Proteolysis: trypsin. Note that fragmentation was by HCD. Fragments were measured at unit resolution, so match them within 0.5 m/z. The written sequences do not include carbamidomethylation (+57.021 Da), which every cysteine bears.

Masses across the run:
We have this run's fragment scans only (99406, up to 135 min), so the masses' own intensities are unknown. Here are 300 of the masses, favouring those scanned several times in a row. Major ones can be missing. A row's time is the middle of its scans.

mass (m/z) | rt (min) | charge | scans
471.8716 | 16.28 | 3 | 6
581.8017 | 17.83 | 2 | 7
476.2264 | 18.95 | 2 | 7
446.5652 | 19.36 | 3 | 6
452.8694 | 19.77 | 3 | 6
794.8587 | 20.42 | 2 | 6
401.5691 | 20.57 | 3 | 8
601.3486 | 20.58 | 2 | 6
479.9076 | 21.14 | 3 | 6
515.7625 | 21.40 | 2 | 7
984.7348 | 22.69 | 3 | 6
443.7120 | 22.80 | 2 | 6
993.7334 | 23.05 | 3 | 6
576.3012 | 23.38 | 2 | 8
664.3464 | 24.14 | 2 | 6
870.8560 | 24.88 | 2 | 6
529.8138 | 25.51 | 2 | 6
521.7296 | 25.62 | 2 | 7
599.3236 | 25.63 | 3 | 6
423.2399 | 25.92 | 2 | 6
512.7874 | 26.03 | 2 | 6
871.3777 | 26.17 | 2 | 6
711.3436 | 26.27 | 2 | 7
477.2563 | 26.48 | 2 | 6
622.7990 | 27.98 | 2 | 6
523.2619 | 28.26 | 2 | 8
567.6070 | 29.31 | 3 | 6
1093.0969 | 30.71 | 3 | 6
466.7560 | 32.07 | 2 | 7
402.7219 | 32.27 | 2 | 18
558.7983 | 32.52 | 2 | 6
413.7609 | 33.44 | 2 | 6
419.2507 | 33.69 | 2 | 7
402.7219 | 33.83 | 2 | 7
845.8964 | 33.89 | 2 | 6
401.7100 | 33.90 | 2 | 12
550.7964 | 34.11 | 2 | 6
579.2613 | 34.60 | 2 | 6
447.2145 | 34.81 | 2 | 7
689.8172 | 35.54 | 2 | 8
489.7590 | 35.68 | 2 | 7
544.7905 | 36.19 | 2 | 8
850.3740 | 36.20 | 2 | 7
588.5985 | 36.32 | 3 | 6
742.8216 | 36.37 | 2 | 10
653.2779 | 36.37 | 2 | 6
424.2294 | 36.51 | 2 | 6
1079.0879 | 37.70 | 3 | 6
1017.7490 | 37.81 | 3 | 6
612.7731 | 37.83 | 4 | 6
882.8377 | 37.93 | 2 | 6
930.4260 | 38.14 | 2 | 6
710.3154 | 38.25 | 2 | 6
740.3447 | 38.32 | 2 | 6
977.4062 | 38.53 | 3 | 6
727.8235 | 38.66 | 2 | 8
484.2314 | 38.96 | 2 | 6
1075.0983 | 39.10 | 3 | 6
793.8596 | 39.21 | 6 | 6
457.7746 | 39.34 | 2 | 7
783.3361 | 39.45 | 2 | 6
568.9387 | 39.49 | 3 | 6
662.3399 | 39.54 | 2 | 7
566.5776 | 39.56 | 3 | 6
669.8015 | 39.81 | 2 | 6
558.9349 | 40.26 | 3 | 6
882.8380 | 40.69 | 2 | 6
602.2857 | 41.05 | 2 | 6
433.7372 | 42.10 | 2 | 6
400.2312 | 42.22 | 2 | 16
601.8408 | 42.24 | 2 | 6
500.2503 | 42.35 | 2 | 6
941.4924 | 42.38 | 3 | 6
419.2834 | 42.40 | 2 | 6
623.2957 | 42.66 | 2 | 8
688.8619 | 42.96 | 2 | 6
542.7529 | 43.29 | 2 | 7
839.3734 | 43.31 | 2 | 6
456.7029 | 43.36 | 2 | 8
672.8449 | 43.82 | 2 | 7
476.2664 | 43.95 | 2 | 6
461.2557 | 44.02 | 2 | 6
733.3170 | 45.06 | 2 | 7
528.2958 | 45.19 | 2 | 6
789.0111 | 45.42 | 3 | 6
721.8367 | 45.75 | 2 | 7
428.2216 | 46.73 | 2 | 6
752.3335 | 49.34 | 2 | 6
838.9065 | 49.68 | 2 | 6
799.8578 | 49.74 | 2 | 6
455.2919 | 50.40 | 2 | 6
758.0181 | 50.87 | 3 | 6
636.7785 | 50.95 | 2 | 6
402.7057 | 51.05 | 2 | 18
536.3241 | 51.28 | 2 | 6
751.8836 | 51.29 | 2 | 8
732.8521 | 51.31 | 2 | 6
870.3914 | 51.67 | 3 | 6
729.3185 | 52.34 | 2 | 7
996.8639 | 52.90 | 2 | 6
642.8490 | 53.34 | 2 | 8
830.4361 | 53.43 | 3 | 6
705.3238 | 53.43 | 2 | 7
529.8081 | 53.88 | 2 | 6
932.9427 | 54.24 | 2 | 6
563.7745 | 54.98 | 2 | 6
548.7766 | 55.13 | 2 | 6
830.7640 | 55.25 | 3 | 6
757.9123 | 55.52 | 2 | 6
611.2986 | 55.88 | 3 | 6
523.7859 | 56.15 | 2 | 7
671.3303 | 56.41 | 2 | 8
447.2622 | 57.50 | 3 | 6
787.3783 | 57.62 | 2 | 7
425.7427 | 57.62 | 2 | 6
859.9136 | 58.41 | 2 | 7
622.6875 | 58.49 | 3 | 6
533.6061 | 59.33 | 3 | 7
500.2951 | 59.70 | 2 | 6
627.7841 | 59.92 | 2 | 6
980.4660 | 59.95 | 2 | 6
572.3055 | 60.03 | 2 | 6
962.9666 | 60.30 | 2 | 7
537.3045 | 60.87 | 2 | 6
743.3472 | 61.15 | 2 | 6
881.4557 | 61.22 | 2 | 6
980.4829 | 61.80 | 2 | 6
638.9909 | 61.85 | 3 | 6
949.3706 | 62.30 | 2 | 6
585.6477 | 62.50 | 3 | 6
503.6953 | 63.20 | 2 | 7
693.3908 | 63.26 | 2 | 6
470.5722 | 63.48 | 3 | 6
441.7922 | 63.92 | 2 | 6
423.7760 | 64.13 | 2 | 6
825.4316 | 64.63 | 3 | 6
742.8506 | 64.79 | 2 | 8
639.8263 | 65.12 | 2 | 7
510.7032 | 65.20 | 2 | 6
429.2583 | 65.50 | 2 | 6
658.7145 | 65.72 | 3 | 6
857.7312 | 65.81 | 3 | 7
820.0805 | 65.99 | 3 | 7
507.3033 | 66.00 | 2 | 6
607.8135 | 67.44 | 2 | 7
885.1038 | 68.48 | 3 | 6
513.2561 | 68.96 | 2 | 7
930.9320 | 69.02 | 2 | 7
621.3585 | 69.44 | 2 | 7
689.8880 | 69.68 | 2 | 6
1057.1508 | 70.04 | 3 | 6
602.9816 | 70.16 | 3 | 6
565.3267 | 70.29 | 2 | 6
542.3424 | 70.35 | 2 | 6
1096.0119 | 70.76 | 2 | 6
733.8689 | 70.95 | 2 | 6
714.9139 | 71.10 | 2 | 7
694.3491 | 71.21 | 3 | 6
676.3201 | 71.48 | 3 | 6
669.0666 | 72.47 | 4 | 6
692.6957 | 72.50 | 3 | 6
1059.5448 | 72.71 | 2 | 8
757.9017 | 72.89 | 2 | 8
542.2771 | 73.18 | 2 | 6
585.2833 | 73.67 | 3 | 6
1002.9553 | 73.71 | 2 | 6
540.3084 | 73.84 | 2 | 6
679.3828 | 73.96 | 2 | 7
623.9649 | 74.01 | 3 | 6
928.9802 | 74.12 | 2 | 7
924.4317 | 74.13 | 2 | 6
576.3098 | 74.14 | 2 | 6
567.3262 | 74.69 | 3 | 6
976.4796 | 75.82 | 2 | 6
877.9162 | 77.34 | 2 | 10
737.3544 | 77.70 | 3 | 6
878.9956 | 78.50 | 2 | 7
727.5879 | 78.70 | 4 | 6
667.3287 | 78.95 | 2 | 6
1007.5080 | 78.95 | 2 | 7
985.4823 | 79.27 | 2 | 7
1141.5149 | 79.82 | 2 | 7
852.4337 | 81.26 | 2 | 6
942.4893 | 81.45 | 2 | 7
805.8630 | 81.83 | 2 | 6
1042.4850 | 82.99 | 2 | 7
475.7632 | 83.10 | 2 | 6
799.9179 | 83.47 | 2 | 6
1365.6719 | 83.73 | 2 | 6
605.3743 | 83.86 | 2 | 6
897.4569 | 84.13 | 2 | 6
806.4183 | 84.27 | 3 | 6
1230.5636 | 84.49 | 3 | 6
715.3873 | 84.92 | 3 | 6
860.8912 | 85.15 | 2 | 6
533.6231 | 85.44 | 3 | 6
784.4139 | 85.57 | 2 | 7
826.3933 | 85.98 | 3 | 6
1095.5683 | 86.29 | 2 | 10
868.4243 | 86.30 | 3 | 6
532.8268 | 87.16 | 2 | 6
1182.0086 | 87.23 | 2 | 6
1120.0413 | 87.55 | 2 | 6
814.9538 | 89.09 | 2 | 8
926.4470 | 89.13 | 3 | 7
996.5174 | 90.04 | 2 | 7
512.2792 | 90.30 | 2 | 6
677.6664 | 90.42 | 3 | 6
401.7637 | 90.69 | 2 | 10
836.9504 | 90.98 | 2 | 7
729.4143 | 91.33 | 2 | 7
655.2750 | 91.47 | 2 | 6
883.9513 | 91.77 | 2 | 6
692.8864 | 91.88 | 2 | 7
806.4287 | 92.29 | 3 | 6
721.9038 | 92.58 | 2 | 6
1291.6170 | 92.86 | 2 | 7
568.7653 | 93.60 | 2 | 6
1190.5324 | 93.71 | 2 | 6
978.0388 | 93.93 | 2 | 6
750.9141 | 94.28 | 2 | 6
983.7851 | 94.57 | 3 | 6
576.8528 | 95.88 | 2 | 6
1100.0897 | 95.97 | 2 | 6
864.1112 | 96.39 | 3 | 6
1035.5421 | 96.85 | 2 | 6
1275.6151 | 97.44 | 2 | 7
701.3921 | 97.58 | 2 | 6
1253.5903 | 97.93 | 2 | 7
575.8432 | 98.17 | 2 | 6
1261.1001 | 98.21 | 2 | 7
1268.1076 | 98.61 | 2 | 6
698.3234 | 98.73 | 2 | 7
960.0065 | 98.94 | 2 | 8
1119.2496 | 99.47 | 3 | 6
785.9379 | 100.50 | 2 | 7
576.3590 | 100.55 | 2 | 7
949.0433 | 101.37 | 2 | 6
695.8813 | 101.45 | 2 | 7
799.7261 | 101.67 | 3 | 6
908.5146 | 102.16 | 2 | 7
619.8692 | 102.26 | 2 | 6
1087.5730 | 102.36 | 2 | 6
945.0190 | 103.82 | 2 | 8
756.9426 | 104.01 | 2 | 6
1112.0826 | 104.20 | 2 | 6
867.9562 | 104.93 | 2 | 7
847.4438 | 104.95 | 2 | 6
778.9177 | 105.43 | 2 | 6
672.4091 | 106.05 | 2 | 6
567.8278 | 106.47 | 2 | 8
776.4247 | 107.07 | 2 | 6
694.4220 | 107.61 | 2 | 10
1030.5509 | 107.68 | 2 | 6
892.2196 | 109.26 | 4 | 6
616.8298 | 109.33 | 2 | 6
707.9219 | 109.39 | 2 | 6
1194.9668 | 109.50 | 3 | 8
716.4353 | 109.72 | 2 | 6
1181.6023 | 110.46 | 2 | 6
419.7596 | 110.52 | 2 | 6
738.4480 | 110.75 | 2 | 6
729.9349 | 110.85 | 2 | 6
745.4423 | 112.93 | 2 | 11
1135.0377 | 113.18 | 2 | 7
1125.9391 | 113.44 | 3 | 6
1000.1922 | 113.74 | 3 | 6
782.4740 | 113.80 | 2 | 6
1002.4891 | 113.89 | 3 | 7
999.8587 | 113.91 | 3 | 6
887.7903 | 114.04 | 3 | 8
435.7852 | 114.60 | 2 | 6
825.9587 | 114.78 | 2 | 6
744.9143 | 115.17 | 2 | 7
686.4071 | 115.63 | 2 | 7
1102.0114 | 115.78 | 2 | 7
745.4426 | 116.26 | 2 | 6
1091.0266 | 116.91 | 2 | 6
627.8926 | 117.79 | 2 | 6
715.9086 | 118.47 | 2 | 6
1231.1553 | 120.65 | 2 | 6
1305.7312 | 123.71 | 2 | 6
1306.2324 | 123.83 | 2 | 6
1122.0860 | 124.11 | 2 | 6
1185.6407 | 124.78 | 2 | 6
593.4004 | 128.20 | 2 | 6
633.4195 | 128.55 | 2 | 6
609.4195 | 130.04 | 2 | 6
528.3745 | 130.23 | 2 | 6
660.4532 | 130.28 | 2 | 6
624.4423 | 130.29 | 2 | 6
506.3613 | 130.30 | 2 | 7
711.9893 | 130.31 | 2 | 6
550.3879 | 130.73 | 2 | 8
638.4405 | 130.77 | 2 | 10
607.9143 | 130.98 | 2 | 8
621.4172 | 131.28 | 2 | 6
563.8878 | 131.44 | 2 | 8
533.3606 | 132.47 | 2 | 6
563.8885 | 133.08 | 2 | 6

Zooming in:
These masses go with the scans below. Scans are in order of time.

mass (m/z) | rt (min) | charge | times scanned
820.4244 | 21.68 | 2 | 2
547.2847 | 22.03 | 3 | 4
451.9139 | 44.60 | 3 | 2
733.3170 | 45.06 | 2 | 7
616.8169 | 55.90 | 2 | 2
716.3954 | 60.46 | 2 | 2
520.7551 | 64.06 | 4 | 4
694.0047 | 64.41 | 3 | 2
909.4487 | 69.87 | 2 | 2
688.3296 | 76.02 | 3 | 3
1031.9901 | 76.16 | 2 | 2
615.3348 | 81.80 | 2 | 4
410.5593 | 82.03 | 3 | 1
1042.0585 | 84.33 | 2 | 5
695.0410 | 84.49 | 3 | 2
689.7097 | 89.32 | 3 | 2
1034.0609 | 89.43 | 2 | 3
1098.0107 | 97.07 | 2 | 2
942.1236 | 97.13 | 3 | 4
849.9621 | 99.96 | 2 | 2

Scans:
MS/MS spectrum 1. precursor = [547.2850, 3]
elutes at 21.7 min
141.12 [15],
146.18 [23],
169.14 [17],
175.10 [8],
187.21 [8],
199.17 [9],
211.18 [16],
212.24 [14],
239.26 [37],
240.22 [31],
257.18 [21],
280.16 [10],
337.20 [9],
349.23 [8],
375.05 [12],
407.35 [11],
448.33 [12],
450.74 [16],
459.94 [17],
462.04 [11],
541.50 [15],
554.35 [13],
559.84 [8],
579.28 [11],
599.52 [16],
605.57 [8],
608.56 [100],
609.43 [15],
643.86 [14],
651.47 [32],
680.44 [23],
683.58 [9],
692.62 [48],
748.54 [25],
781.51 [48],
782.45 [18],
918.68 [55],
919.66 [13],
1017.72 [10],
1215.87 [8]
Peak labels:
y1 +R	175.10
y5	579.28
y6 +T	680.44
y7 +T	781.51
y8 +H	918.68
y8^2	459.94
y9 +V	1017.72
y10^2 +T	559.84
y11 +P	1215.87
y11^2	608.56
y12^2 +A	643.86
y13^2 +P	692.62
y13^3	462.04
b2 +QQ	257.18
y11-18^2	599.52
b2-18	239.26
b3-17	337.20
b4-18	407.35
precursor-18^3	541.50
y7 13C	782.45
y8 13C	919.66
Sequence: QQPAPTVHTTTTTTR [high, 99%]

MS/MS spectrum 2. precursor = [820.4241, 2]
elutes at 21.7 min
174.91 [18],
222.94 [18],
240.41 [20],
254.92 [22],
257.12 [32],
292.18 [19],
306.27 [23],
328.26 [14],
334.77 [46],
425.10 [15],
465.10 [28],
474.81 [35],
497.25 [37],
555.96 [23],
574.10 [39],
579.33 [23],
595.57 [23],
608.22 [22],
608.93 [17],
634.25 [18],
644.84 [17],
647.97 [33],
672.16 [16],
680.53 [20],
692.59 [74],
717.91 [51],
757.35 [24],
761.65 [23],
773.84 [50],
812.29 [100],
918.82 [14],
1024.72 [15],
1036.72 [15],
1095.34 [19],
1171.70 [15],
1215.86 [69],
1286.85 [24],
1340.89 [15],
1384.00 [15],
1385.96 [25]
Same neutral mass as scan 1, in a different charge state and at about the same time. Recurring here: scan 1's b2, y5, y6, y8, y11 and y13^2.
Peak labels:
y5	579.33
y6 +T	680.53
y8 +HT	918.82
y11 +PTV	1215.86
y12 +A	1286.85
y13 +P	1384.00
y13^2	692.59
b2 +QQ	257.12
b2-17	240.41
a6	595.57
Sequence: QQPAPTVHTTTTTTR [high, 99%]

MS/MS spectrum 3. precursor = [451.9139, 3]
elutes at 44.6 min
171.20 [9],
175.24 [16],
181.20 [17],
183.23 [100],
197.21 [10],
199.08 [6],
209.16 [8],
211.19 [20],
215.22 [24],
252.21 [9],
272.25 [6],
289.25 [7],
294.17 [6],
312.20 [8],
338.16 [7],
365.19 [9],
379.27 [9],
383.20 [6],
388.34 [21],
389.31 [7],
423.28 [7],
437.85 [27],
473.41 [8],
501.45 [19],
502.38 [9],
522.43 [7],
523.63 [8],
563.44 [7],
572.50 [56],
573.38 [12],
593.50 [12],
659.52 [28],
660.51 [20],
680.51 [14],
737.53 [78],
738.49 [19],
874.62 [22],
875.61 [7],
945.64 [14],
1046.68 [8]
Peak labels:
y1 +R	175.24
y3 +FT	423.28
y4 +V	522.43
y5 +A	593.50
y6 +S	680.51
y7 +G	737.53
y8 +H	874.62
y8^2	437.85
y9 +A	945.64
y9^2	473.41
y10 +T	1046.68
y11^2 +P	572.50
b2 +PL	211.19
y11-18^2	563.44
a2	183.23
y7 13C	738.49
y8 13C	875.61
Sequence: PLPTAHGSAVFTR [high, 99%]

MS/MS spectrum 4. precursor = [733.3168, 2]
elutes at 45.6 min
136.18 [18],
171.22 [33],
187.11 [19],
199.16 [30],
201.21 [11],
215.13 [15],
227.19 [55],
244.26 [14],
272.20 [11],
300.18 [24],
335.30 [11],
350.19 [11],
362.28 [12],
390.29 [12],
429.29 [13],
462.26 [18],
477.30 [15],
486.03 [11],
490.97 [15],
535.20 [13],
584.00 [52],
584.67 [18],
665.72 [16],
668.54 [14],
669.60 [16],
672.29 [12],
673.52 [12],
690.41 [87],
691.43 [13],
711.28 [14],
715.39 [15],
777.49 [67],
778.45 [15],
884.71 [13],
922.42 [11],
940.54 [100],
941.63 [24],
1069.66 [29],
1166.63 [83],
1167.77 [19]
Peak labels:
y2 +CR	335.30
y5 +PEE	690.41
y6 +S	777.49
y7 +Y	940.54
y8 +E	1069.66
y9 +P	1166.63
y9^2	584.00
b2 +LG	171.22
b3 +E	300.18
y7-18	922.42
a3	272.20
immonium Y	136.18
y5 13C	691.43
y6 13C	778.45
y7 13C	941.63
y9 13C	1167.77
Sequence: LGEPEYSPEECR [high, 99%]

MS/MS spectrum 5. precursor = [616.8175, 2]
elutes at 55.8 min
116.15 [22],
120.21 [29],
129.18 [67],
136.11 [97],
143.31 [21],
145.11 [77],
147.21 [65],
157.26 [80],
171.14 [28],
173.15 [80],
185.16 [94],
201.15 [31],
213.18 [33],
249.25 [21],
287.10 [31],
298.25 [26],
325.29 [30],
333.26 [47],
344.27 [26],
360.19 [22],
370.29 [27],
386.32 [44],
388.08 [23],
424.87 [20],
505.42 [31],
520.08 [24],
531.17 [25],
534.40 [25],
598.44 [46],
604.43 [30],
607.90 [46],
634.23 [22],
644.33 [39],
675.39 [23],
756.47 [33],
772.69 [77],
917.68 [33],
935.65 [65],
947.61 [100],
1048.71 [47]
Peak labels:
y1 +K	147.21
y2 +W	333.26
y4 +GD	505.42
y5 +V	604.43
y6 +A	675.39
y9 +GSQ	947.61
y10^2 +L	531.17
b2 +TA	173.15
y1-18	129.18
b4-18	325.29
a2	145.11
precursor-18^2	607.90
Sequence: TALGSQAVGDWK [high, 99%]

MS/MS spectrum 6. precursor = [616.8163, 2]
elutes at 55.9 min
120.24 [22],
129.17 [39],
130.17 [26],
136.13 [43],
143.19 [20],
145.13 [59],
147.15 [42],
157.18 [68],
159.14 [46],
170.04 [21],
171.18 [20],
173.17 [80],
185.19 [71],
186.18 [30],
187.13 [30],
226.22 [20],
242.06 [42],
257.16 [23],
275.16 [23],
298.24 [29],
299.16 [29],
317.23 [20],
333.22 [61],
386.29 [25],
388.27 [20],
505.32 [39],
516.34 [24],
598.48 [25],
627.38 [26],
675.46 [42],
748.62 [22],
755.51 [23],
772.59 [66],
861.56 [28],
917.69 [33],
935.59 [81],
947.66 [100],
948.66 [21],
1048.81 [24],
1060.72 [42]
The same precursor as scan 5 and at about the same time. The peaks in common include that scan's b2, y1, y2, y4, y6 and y9.
Peak labels:
y1 +K	147.15
y2 +W	333.22
y4 +GD	505.32
y6 +AV	675.46
y9 +GSQ	947.66
y10 +L	1060.72
b2 +TA	173.17
y1-18	129.17
a2	145.13
immonium W	159.14
y9 13C	948.66
Sequence: TALGSQAVGDWK [high, 99%]

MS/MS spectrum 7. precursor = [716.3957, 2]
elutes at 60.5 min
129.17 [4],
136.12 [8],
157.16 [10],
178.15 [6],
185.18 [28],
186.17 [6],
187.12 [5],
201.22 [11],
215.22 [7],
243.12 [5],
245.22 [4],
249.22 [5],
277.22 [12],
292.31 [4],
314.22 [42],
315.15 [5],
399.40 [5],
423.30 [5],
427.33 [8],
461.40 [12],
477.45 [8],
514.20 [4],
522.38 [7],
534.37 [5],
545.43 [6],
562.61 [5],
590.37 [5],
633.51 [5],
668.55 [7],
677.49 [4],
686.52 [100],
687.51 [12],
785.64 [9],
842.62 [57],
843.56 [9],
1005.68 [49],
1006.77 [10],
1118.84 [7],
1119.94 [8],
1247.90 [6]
Peak labels:
y5	461.40
y7 +PQ	686.52
y8 +V	785.64
y9 +G	842.62
y10 +Y	1005.68
y11 +L	1118.84
y12 +E	1247.90
b2 +IA	185.18
b3 +E	314.22
b4 +L	427.33
b5 +Y	590.37
y1-18	129.17
y7-18	668.55
a2	157.16
a4	399.40
a5	562.61
immonium Y	136.12
y7 13C	687.51
y10 13C	1006.77
Sequence: IAELYGVPQGGTVK [high, 99%]

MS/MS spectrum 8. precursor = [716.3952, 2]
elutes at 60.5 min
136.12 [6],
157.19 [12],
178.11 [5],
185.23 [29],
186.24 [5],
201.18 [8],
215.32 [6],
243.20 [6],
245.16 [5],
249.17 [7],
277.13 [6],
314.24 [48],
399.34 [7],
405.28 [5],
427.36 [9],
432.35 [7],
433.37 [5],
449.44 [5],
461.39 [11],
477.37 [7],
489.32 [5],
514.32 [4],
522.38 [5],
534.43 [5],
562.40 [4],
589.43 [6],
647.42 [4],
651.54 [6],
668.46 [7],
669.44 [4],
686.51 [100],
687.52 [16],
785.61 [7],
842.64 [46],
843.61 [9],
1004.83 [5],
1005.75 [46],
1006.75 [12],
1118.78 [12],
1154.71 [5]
The same precursor as scan 7 and at about the same time. Recurring here: that scan's b3, b4, y5, y7, y8, y9, y10 and y11.
Peak labels:
y5	461.39
y6 +Q	589.43
y7 +P	686.51
y8 +V	785.61
y9 +G	842.64
y10 +Y	1005.75
y11 +L	1118.78
b2 +IA	185.23
b3 +E	314.24
b4 +L	427.36
b6 +YG	647.42
b8 +VP	843.61
y7-18	668.46
a2	157.19
a4	399.34
a5	562.40
immonium Y	136.12
y7 13C	687.52
y10 13C	1006.75
Sequence: IAELYGVPQGGTVK [high, 99%]

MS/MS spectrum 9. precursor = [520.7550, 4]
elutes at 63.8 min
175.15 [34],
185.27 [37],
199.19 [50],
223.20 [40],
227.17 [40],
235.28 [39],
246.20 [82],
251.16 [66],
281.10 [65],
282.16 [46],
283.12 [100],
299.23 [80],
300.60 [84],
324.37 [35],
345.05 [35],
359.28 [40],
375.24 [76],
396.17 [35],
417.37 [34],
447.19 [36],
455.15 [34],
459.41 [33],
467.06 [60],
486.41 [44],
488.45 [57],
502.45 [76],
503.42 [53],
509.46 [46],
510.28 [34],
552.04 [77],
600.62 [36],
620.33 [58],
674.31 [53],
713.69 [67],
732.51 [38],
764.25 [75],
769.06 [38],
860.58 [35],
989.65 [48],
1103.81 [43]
Peak labels:
y1 +R	175.15
y2 +A	246.20
y3 +E	375.24
y4 +I	488.45
y7 +KDE	860.58
y8 +E	989.65
y9^2 +I	552.04
y10^2 +H	620.33
y11^3 +V	447.19
y12^2 +S	713.69
y13^2 +T	764.25
y6 or b12^2	732.51
Sequence: QDFYTSVHIEKDEIEAR [high, 99%]

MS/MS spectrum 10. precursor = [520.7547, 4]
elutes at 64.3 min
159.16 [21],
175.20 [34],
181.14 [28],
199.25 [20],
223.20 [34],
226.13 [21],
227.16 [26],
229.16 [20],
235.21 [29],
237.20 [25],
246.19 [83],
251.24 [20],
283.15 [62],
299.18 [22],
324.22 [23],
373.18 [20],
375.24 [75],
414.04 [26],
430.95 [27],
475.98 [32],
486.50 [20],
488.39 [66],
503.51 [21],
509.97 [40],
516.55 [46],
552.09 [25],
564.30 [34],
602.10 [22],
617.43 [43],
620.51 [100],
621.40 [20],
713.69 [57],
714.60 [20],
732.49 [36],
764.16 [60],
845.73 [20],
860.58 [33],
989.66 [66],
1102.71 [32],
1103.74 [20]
Same precursor as scan 9. The peaks in common include scan 9's y3, y4, y7, y8, y9^2, y10^2, y12^2 and y13^2.
Peak labels:
y1 +R	175.20
y2 +A	246.19
y3 +E	375.24
y4 +I	488.39
y5 +E	617.43
y6 +D	732.49
y7 +K	860.58
y7^2	430.95
y8 +E	989.66
y9 +I	1102.71
y9^2	552.09
y10^2 +H	620.51
y10^3	414.04
y12^2 +SV	713.69
y12^3	475.98
y13^2 +T	764.16
y13^3	509.97
y14^2 +Y	845.73
y14^3	564.30
y2-17	229.16
y8-18^2	486.50
b2-18	226.13
b2-17	227.16
b3-18	373.18
b10-18^2	602.10
precursor-18^4	516.55
y9 13C	1103.74
Sequence: QDFYTSVHIEKDEIEAR [high, 99%]

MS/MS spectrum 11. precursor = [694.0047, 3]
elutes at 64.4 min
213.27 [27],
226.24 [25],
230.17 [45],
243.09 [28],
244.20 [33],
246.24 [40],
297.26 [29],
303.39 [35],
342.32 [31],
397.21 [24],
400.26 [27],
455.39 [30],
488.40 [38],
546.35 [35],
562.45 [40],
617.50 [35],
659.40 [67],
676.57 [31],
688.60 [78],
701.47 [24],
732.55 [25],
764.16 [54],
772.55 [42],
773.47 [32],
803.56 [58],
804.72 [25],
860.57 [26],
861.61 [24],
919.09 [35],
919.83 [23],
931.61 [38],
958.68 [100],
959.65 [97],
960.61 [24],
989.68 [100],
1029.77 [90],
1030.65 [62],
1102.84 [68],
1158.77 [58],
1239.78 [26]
The same neutral mass as scan 9, in a different charge state. The peaks in common include that scan's y2, y4, y7, y8 and y13^2.
Peak labels:
y2 +AR	246.24
y4 +IE	488.40
y5 +E	617.50
y7 +KD	860.57
y8 +E	989.68
y9 +I	1102.84
y10 +H	1239.78
y13^2 +TSV	764.16
y15^2 +FY	919.09
b2 +QD	244.20
b9^2	546.35
b2-18	226.24
y6 or b12^2	732.55
Sequence: QDFYTSVHIEKDEIEAR [high, 99%]

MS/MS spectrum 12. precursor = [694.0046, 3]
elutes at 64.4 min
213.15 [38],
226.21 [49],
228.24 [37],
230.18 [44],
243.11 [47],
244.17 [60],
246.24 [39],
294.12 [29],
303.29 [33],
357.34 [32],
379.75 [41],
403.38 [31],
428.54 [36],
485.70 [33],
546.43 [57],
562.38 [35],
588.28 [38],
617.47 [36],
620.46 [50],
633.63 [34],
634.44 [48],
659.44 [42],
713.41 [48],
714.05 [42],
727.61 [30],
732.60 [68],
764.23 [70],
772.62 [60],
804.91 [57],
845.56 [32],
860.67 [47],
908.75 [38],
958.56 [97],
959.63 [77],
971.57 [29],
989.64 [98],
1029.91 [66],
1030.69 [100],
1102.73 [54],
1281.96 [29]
The same precursor as scan 11 and at about the same time. The peaks in common include scan 11's b2, b9^2, y2, y5, y7, y8, y9 and y13^2.
Peak labels:
y2 +AR	246.24
y5 +EIE	617.47
y7 +KD	860.67
y8 +E	989.64
y9 +I	1102.73
y10^2 +H	620.46
y12^2 +SV	713.41
y13^2 +T	764.23
y14^2 +Y	845.56
b2 +QD	244.17
b9^2	546.43
y2-18	228.24
y8-18	971.57
y6 or b12^2	732.60
Sequence: QDFYTSVHIEKDEIEAR [high, 99%]

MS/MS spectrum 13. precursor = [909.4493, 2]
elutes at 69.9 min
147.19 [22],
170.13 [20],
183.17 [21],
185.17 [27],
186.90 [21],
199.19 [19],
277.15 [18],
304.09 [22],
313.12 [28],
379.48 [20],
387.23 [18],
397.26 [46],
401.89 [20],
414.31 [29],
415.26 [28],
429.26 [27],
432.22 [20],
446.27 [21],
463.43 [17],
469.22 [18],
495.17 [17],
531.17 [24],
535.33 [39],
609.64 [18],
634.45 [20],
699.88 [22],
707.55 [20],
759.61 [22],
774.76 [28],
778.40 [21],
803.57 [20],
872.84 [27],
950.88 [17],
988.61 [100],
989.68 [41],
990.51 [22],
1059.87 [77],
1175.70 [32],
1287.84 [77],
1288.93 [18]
Peak labels:
y1 +K	147.19
y4 +YQP	535.33
y6 +GD	707.55
y7 +A	778.40
y8^2 +I	446.27
y9 +P	988.61
y9^2	495.17
y10 +A	1059.87
y12 +LD	1287.84
b4	432.22
b5 +V	531.17
b7 +LD	759.61
b2-17	199.19
b3-18	313.12
b4-18	414.31
y9 13C	989.68
y12 13C	1288.93
Sequence: QSDTVLDAPIAGDYQPK [high, 99%]

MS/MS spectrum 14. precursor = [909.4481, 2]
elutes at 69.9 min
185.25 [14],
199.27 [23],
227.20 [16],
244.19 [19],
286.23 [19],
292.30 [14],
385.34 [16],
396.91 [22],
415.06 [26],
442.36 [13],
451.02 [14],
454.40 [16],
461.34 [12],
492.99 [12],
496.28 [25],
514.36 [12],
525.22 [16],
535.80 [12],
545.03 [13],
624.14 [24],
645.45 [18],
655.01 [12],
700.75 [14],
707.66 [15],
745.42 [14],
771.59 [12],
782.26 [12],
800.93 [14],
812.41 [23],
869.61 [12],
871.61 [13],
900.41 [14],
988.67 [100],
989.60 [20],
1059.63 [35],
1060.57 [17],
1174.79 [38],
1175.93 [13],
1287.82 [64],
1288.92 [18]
Same precursor as scan 13 and at about the same time. Shared peaks include scan 13's y6, y9, y10 and y12.
Peak labels:
y2 +PK	244.19
y6	707.66
y9 +PIA	988.67
y10 +A	1059.63
y11 +D	1174.79
y12 +L	1287.82
y2-17	227.20
b2-17	199.27
b5-17	514.36
b8-18	812.41
precursor-18^2	900.41
y9 13C	989.60
y10 13C	1060.57
y11 13C	1175.93
y12 13C	1288.92
Sequence: QSDTVLDAPIAGDYQPK [fairly high, 90%]

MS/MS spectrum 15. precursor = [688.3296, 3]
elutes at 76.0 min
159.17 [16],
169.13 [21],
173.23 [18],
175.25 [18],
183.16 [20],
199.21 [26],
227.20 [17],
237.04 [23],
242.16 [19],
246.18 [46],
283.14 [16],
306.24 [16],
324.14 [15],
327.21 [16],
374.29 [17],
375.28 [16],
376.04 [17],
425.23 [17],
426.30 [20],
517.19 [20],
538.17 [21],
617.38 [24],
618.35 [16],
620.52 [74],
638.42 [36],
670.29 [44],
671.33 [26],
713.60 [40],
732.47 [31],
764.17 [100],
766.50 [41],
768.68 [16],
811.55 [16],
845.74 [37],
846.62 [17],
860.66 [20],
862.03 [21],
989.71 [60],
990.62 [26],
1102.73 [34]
Compared with scan 10, this peptide measures about 17.02 Da lighter. The peaks in common include scan 10's y6, y7, y8, y9, y10^2, y12^2, y13^2 and y14^2.
Peak labels:
y1 +R	175.25
y2 +A	246.18
y5 +EIE	617.38
y6 +D	732.47
y7 +K	860.66
y8 +E	989.71
y9 +I	1102.73
y10^2 +H	620.52
y11^2 +V	670.29
y12^2 +S	713.60
y13^2 +T	764.17
y14^2 +Y	845.74
b2 +[-17.0265]-QD	227.20
b3 +F	374.29
b5 +YT	638.42
b9^2	538.17
a2	199.21
y8 13C	990.62
Sequence: [-17.0265]-QDFYTSVHIEKDEIEAR [high, 99%]

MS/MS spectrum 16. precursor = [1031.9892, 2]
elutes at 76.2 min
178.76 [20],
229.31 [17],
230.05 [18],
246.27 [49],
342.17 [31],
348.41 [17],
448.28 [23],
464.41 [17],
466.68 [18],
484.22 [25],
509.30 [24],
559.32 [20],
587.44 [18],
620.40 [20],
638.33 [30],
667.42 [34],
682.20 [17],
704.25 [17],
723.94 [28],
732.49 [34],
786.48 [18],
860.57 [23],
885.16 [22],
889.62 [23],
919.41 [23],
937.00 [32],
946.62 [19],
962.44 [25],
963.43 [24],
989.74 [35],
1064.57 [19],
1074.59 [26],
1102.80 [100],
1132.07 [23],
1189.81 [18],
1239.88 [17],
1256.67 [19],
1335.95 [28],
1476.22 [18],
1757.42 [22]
Same neutral mass as scan 15, at another charge and at about the same time. The peaks in common include that scan's b5, y2, y6, y7, y8 and y9.
Peak labels:
y2 +AR	246.27
y6	732.49
y7 +K	860.57
y8 +E	989.74
y9 +I	1102.80
y10 +H	1239.88
y15^2	919.41
b5	638.33
b9	1074.59
b12^2 +EKD	723.94
y2-17	229.31
a4	509.30
b5-18 or y10^2	620.40
Sequence: [-17.0265]-QDFYTSVHIEKDEIEAR [high, 99%]

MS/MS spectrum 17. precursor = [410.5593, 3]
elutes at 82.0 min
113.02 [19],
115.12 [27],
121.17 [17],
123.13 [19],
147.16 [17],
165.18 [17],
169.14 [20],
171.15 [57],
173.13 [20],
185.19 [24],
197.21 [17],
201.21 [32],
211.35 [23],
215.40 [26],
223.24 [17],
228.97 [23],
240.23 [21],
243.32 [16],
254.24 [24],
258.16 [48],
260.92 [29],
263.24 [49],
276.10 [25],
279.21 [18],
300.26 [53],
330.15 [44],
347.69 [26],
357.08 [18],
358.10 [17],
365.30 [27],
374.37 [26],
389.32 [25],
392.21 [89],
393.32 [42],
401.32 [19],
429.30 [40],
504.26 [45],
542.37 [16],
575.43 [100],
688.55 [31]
Peak labels:
y1 +K	147.16
y2 +E	276.10
y3 +L	389.32
y4 +D	504.26
y5 +A	575.43
y6 +L	688.55
b2 +VA	171.15
b3 +E	300.26
b4 +E	429.30
y7^2 or a4	401.32
b5 or b10^2	542.37
Sequence: VAEEILADLEK [high, 99%]

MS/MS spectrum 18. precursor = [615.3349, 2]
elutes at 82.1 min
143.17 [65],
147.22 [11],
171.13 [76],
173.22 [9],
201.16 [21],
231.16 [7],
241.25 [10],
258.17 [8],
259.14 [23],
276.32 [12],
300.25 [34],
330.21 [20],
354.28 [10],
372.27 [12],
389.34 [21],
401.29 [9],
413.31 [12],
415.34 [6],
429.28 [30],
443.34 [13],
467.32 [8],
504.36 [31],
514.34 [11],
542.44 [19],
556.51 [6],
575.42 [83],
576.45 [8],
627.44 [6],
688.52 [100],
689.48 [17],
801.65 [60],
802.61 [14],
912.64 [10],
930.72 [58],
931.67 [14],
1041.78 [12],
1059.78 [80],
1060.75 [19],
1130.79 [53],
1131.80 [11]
The same neutral mass as scan 17, in a different charge state and at about the same time. The peaks in common include scan 17's b3, b4, y1, y2, y3, y4, y5 and y6.
Peak labels:
y1 +K	147.22
y2 +E	276.32
y3 +L	389.34
y4 +D	504.36
y5 +A	575.42
y6 +L	688.52
y7 +I	801.65
y8 +E	930.72
y9 +E	1059.78
y10 +A	1130.79
b2 +VA	171.13
b3 +E	300.25
b4 +E	429.28
b5 +I	542.44
y2-18	258.17
y3-17	372.27
y8-18	912.64
a2	143.17
a4	401.29
a6	627.44
y5 13C	576.45
y6 13C	689.48
y7 13C	802.61
y8 13C	931.67
y9 13C	1060.75
y10 13C	1131.80
Sequence: VAEEILADLEK [high, 99%]

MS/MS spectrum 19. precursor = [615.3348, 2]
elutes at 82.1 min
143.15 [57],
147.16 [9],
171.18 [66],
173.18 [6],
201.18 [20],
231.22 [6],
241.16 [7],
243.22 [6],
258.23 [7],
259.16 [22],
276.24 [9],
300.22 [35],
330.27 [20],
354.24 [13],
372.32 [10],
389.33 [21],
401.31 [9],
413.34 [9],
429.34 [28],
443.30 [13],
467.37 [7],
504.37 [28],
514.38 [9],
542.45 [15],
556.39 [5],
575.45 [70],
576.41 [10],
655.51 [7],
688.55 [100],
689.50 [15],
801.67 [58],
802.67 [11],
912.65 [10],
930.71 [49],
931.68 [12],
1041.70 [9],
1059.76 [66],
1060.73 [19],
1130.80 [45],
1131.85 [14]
Same precursor as scan 18 and at about the same time. Shared peaks include scan 18's y3, y4, y5, y6, y7, y8, y9 and y10.
Peak labels:
y1 +K	147.16
y2 +E	276.24
y3 +L	389.33
y4 +D	504.37
y5 +A	575.45
y6 +L	688.55
y7 +I	801.67
y8 +E	930.71
y9 +E	1059.76
y10 +A	1130.80
b2 +VA	171.18
b3 +E	300.22
b4 +E	429.34
b5 +I	542.45
b6 +L	655.51
y2-18	258.23
y2-17	259.16
y3-17	372.32
y8-18	912.65
y9-18	1041.70
a2	143.15
a5	514.38
a4 or y7^2	401.31
y5 13C	576.41
y6 13C	689.50
y7 13C	802.67
y8 13C	931.68
y9 13C	1060.73
y10 13C	1131.85
Sequence: VAEEILADLEK [high, 99%]

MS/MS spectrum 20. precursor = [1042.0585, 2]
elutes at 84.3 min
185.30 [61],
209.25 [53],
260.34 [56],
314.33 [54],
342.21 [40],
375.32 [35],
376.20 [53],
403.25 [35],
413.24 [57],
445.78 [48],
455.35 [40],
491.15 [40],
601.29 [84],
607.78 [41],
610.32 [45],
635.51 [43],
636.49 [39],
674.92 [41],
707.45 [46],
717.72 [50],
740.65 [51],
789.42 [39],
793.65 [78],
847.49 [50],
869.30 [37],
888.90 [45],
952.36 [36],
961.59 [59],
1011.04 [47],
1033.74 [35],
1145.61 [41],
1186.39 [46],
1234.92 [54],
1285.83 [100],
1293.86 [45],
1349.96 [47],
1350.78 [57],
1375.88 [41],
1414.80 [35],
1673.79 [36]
Peak labels:
y12	1349.96
y14^2 +HV	793.65
b3 +LVT	314.33
b6 +LAH	635.51
b12	1234.92
a2	185.30
Sequence: LVTLAHVAGNEELM[+15.9949]VLTEK [fairly high, 90%]

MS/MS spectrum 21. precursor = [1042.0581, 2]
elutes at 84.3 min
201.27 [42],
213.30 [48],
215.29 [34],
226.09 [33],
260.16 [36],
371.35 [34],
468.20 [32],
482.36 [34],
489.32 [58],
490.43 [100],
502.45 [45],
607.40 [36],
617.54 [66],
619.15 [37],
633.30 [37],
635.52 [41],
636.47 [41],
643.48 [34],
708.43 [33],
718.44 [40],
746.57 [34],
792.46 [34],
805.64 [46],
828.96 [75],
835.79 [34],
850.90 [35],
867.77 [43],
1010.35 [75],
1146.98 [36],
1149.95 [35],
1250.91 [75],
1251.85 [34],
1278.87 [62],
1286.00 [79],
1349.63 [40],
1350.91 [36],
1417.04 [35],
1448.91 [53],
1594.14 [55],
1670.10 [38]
Peak labels:
y4	490.43
y11	1278.87
y12 +A	1349.63
y13 +V	1448.91
y15^2 +AH	828.96
b2 +LV	213.30
b6	635.52
b8 +VA	805.64
b6-18	617.54
Sequence: LVTLAHVAGNEELM[+15.9949]VLTEK [fairly high, 90%]

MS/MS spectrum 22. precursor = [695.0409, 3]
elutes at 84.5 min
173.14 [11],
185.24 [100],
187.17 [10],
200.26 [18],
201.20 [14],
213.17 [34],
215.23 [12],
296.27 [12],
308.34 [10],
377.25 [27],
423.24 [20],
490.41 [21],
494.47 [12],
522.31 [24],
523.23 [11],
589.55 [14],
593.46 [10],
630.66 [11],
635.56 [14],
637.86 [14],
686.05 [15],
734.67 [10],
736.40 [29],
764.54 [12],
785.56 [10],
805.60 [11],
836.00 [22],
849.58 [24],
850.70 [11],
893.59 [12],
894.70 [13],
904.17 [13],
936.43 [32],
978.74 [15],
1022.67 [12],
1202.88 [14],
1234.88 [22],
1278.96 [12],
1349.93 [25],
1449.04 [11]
The same neutral mass as scan 21, in a different charge state and at about the same time. The peaks in common include scan 21's b2, b6, b8, y4, y11, y12 and y13.
Peak labels:
y3 +TEK	377.25
y4 +L	490.41
y5 +V	589.55
y6 +M[+15.9949]	736.40
y7 +L	849.58
y8 +E	978.74
y11 +GNE	1278.96
y12 +A	1349.93
y13 +V	1449.04
y17^2	936.43
b2 +LV	213.17
b6	635.56
b7 +V	734.67
b8 +A	805.60
b12	1234.88
b3-18	296.27
a2	185.24
y7 13C	850.70
Sequence: LVTLAHVAGNEELM[+15.9949]VLTEK [high, 99%]

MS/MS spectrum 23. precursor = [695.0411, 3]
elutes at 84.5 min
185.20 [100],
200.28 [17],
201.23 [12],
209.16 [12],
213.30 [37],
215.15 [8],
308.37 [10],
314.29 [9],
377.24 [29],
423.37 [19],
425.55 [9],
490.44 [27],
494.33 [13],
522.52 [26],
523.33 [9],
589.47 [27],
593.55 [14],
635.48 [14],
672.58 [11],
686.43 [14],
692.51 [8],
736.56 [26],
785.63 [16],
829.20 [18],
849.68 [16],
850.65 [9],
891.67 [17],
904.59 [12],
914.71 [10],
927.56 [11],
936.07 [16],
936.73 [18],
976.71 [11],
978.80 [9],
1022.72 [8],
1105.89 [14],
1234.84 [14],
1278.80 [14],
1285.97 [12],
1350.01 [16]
The same neutral mass as scan 21, at another charge and at about the same time. Shared peaks include scan 21's b2, b6, y4, y11 and y15^2.
Peak labels:
y3 +TEK	377.24
y4 +L	490.44
y5 +V	589.47
y6 +M[+15.9949]	736.56
y7 +L	849.68
y7^2	425.55
y8 +E	978.80
y11 +GNE	1278.80
y15^2	829.20
y17^2 +TL	936.07
b2 +LV	213.30
b3 +T	314.29
b6 +LAH	635.48
b10	976.71
b11 +E	1105.89
b12 +E	1234.84
b17^2	904.59
a2	185.20
y7 13C	850.65
Sequence: LVTLAHVAGNEELM[+15.9949]VLTEK [high, 99%]

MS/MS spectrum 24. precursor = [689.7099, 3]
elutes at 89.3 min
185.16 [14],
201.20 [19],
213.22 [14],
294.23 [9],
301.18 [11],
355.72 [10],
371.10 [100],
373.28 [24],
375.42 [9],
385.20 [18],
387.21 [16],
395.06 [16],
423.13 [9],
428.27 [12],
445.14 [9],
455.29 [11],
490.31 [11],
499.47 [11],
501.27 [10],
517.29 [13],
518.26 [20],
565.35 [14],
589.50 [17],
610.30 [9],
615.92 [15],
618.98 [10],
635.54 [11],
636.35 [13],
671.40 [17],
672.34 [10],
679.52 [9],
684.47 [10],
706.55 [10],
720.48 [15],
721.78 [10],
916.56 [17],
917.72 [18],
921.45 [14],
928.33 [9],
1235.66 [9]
Against scan 22, the neutral mass is about 15.99 Da lighter. Shared peaks include scan 22's b2, b6, y4 and y5. Moved by the same mass, divided by the ion's charge: scan 22's y6 to 720.48, y17^2 to 928.33.
Peak labels:
y4	490.31
y5 +V	589.50
y6 +M	720.48
y17^2	928.33
b2 +LV	213.22
b6	635.54
a2	185.16
a7	706.55
Sequence: LVTLAHVAGNEELMVLTEK [fairly high, 90%]

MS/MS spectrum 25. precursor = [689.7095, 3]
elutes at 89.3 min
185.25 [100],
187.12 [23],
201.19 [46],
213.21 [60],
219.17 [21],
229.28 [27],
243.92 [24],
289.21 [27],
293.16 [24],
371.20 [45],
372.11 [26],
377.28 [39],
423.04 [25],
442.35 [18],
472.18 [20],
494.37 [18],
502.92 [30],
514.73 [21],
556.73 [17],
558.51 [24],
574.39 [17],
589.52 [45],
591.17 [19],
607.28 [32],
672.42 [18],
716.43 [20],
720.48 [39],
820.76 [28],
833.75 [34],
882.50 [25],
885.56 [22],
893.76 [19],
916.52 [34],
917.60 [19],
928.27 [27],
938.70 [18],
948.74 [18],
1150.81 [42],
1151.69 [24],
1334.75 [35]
Same precursor as scan 24 and at about the same time. Recurring here: scan 24's b2, y5, y6 and y17^2.
Peak labels:
y3 +TEK	377.28
y5 +VL	589.52
y6 +M	720.48
y17^2	928.27
b2 +LV	213.21
b9-18^2	423.04
a2	185.25
Sequence: LVTLAHVAGNEELMVLTEK [fairly high, 90%]

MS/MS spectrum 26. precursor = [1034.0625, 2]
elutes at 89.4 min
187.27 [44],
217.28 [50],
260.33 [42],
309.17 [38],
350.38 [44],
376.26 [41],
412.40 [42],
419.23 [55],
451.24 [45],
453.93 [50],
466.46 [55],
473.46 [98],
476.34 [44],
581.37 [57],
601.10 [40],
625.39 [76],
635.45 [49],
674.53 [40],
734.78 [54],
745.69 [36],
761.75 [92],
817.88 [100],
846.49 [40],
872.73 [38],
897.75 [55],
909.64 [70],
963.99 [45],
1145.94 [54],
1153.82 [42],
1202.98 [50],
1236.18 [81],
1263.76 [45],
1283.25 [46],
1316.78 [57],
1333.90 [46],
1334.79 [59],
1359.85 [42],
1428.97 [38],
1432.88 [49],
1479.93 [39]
Compared with scan 22, this peptide measures about 15.99 Da lighter. Shared peaks include scan 22's b6 and b7. Shifted by that mass: that scan's y12 to 1333.90, y13 to 1432.88.
Peak labels:
y12	1333.90
y13 +V	1432.88
b6	635.45
b7 +V	734.78
Sequence: LVTLAHVAGNEELMVLTEK [low, 60%]

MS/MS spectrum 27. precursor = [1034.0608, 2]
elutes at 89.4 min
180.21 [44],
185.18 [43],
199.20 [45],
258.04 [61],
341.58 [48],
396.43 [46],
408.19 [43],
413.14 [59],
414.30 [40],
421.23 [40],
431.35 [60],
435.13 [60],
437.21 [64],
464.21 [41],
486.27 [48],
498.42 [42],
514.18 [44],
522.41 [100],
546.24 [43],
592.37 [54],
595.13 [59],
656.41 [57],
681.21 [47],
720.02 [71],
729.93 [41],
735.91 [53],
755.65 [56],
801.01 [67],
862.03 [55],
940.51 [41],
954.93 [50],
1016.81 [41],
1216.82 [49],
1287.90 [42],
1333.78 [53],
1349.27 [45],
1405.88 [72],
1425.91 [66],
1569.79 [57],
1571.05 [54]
Peak labels:
y6	720.02
y9^2 +EEL	546.24
y12 +AGN	1333.78
y14 +HV	1569.79
b5	498.42
a2	185.18
Sequence: LVTLAHVAGNEELMVLTEK [fairly high, 90%]

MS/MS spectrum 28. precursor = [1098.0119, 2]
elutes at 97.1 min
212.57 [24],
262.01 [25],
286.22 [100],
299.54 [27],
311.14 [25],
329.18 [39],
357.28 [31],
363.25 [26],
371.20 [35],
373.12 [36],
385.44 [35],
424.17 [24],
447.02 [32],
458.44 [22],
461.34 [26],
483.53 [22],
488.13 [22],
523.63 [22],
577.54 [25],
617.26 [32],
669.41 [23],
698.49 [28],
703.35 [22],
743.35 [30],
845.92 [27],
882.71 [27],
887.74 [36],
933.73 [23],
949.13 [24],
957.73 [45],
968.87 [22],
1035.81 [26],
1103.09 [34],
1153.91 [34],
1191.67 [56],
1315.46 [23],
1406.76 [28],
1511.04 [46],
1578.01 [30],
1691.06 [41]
Peak labels:
y9	957.73
y13^2	703.35
y15 +GD	1578.01
y16 +L	1691.06
y16^2	845.92
b2 +VW	286.22
b3 +A	357.28
b5 +FL	617.26
a3	329.18
Sequence: VWAFLGDGEM[+15.9949]DEPESVGAIR via the M+1 peak [medium, 70%]

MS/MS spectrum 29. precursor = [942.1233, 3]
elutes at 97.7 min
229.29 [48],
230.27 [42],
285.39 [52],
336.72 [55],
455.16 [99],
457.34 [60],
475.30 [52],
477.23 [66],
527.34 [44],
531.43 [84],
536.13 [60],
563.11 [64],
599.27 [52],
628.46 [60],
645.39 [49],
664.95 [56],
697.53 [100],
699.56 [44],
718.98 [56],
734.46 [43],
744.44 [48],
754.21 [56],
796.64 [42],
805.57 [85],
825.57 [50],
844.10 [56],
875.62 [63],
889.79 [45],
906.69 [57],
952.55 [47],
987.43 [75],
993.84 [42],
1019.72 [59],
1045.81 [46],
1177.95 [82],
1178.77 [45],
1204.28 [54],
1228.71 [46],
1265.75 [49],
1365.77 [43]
Peak labels: nothing assigned
Sequence: unidentified

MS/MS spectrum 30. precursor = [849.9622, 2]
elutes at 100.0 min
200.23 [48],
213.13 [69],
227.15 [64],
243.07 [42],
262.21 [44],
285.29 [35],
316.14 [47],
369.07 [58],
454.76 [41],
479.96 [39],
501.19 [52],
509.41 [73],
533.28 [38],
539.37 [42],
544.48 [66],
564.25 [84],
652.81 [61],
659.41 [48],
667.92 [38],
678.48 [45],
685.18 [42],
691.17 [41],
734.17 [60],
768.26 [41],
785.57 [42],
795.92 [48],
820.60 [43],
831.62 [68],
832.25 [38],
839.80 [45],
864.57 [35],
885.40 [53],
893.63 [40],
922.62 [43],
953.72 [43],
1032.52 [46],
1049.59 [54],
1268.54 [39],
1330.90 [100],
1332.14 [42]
Peak labels:
y2 +SR	262.21
y6	659.41
y10	1049.59
y13 +PLA	1330.90
Sequence: GIPTPLAGAFDLGQVSR [fairly high, 90%]

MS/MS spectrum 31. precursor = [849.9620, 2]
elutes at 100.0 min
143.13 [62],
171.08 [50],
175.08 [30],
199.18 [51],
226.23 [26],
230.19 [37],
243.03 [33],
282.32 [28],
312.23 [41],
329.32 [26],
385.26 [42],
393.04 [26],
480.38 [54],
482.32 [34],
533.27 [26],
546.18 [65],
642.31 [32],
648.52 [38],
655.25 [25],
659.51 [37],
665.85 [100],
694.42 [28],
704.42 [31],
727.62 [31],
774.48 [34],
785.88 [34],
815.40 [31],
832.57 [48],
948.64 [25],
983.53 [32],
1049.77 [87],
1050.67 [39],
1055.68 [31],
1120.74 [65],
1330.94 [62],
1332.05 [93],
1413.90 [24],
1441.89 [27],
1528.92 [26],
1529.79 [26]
The same precursor as scan 30 and at about the same time. Recurring here: that scan's y6, y10 and y13.
Peak labels:
y1 +R	175.08
y5	546.18
y6 +L	659.51
y7 +D	774.48
y10 +GAF	1049.77
y11 +A	1120.74
y13 +PL	1330.94
y13^2	665.85
y15 +PT	1528.92
b2 +GI	171.08
y14-18	1413.90
a2	143.13
y10 13C	1050.67
y15 13C	1529.79
Sequence: GIPTPLAGAFDLGQVSR [high, 99%]

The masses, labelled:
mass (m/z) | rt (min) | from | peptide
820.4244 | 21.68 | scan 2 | QQPAPTVHTTTTTTR
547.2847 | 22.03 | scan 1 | QQPAPTVHTTTTTTR
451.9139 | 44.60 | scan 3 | PLPTAHGSAVFTR
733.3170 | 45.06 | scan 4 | LGEPEYSPEECR
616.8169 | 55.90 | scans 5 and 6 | TALGSQAVGDWK
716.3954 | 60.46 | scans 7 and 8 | IAELYGVPQGGTVK
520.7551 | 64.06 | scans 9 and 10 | QDFYTSVHIEKDEIEAR
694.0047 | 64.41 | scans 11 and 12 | QDFYTSVHIEKDEIEAR
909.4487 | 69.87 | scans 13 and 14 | QSDTVLDAPIAGDYQPK
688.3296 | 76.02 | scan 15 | [-17.0265]-QDFYTSVHIEKDEIEAR
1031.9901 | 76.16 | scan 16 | [-17.0265]-QDFYTSVHIEKDEIEAR
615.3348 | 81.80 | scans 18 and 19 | VAEEILADLEK
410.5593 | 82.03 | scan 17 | VAEEILADLEK
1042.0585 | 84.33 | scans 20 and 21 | LVTLAHVAGNEELM[+15.9949]VLTEK
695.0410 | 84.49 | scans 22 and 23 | LVTLAHVAGNEELM[+15.9949]VLTEK
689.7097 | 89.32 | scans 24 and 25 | LVTLAHVAGNEELMVLTEK
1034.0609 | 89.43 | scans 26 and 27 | LVTLAHVAGNEELMVLTEK
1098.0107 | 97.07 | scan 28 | VWAFLGDGEM[+15.9949]DEPESVGAIR via the M+1 peak (uncertain)
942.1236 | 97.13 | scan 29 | not assigned
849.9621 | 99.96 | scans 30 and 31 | GIPTPLAGAFDLGQVSR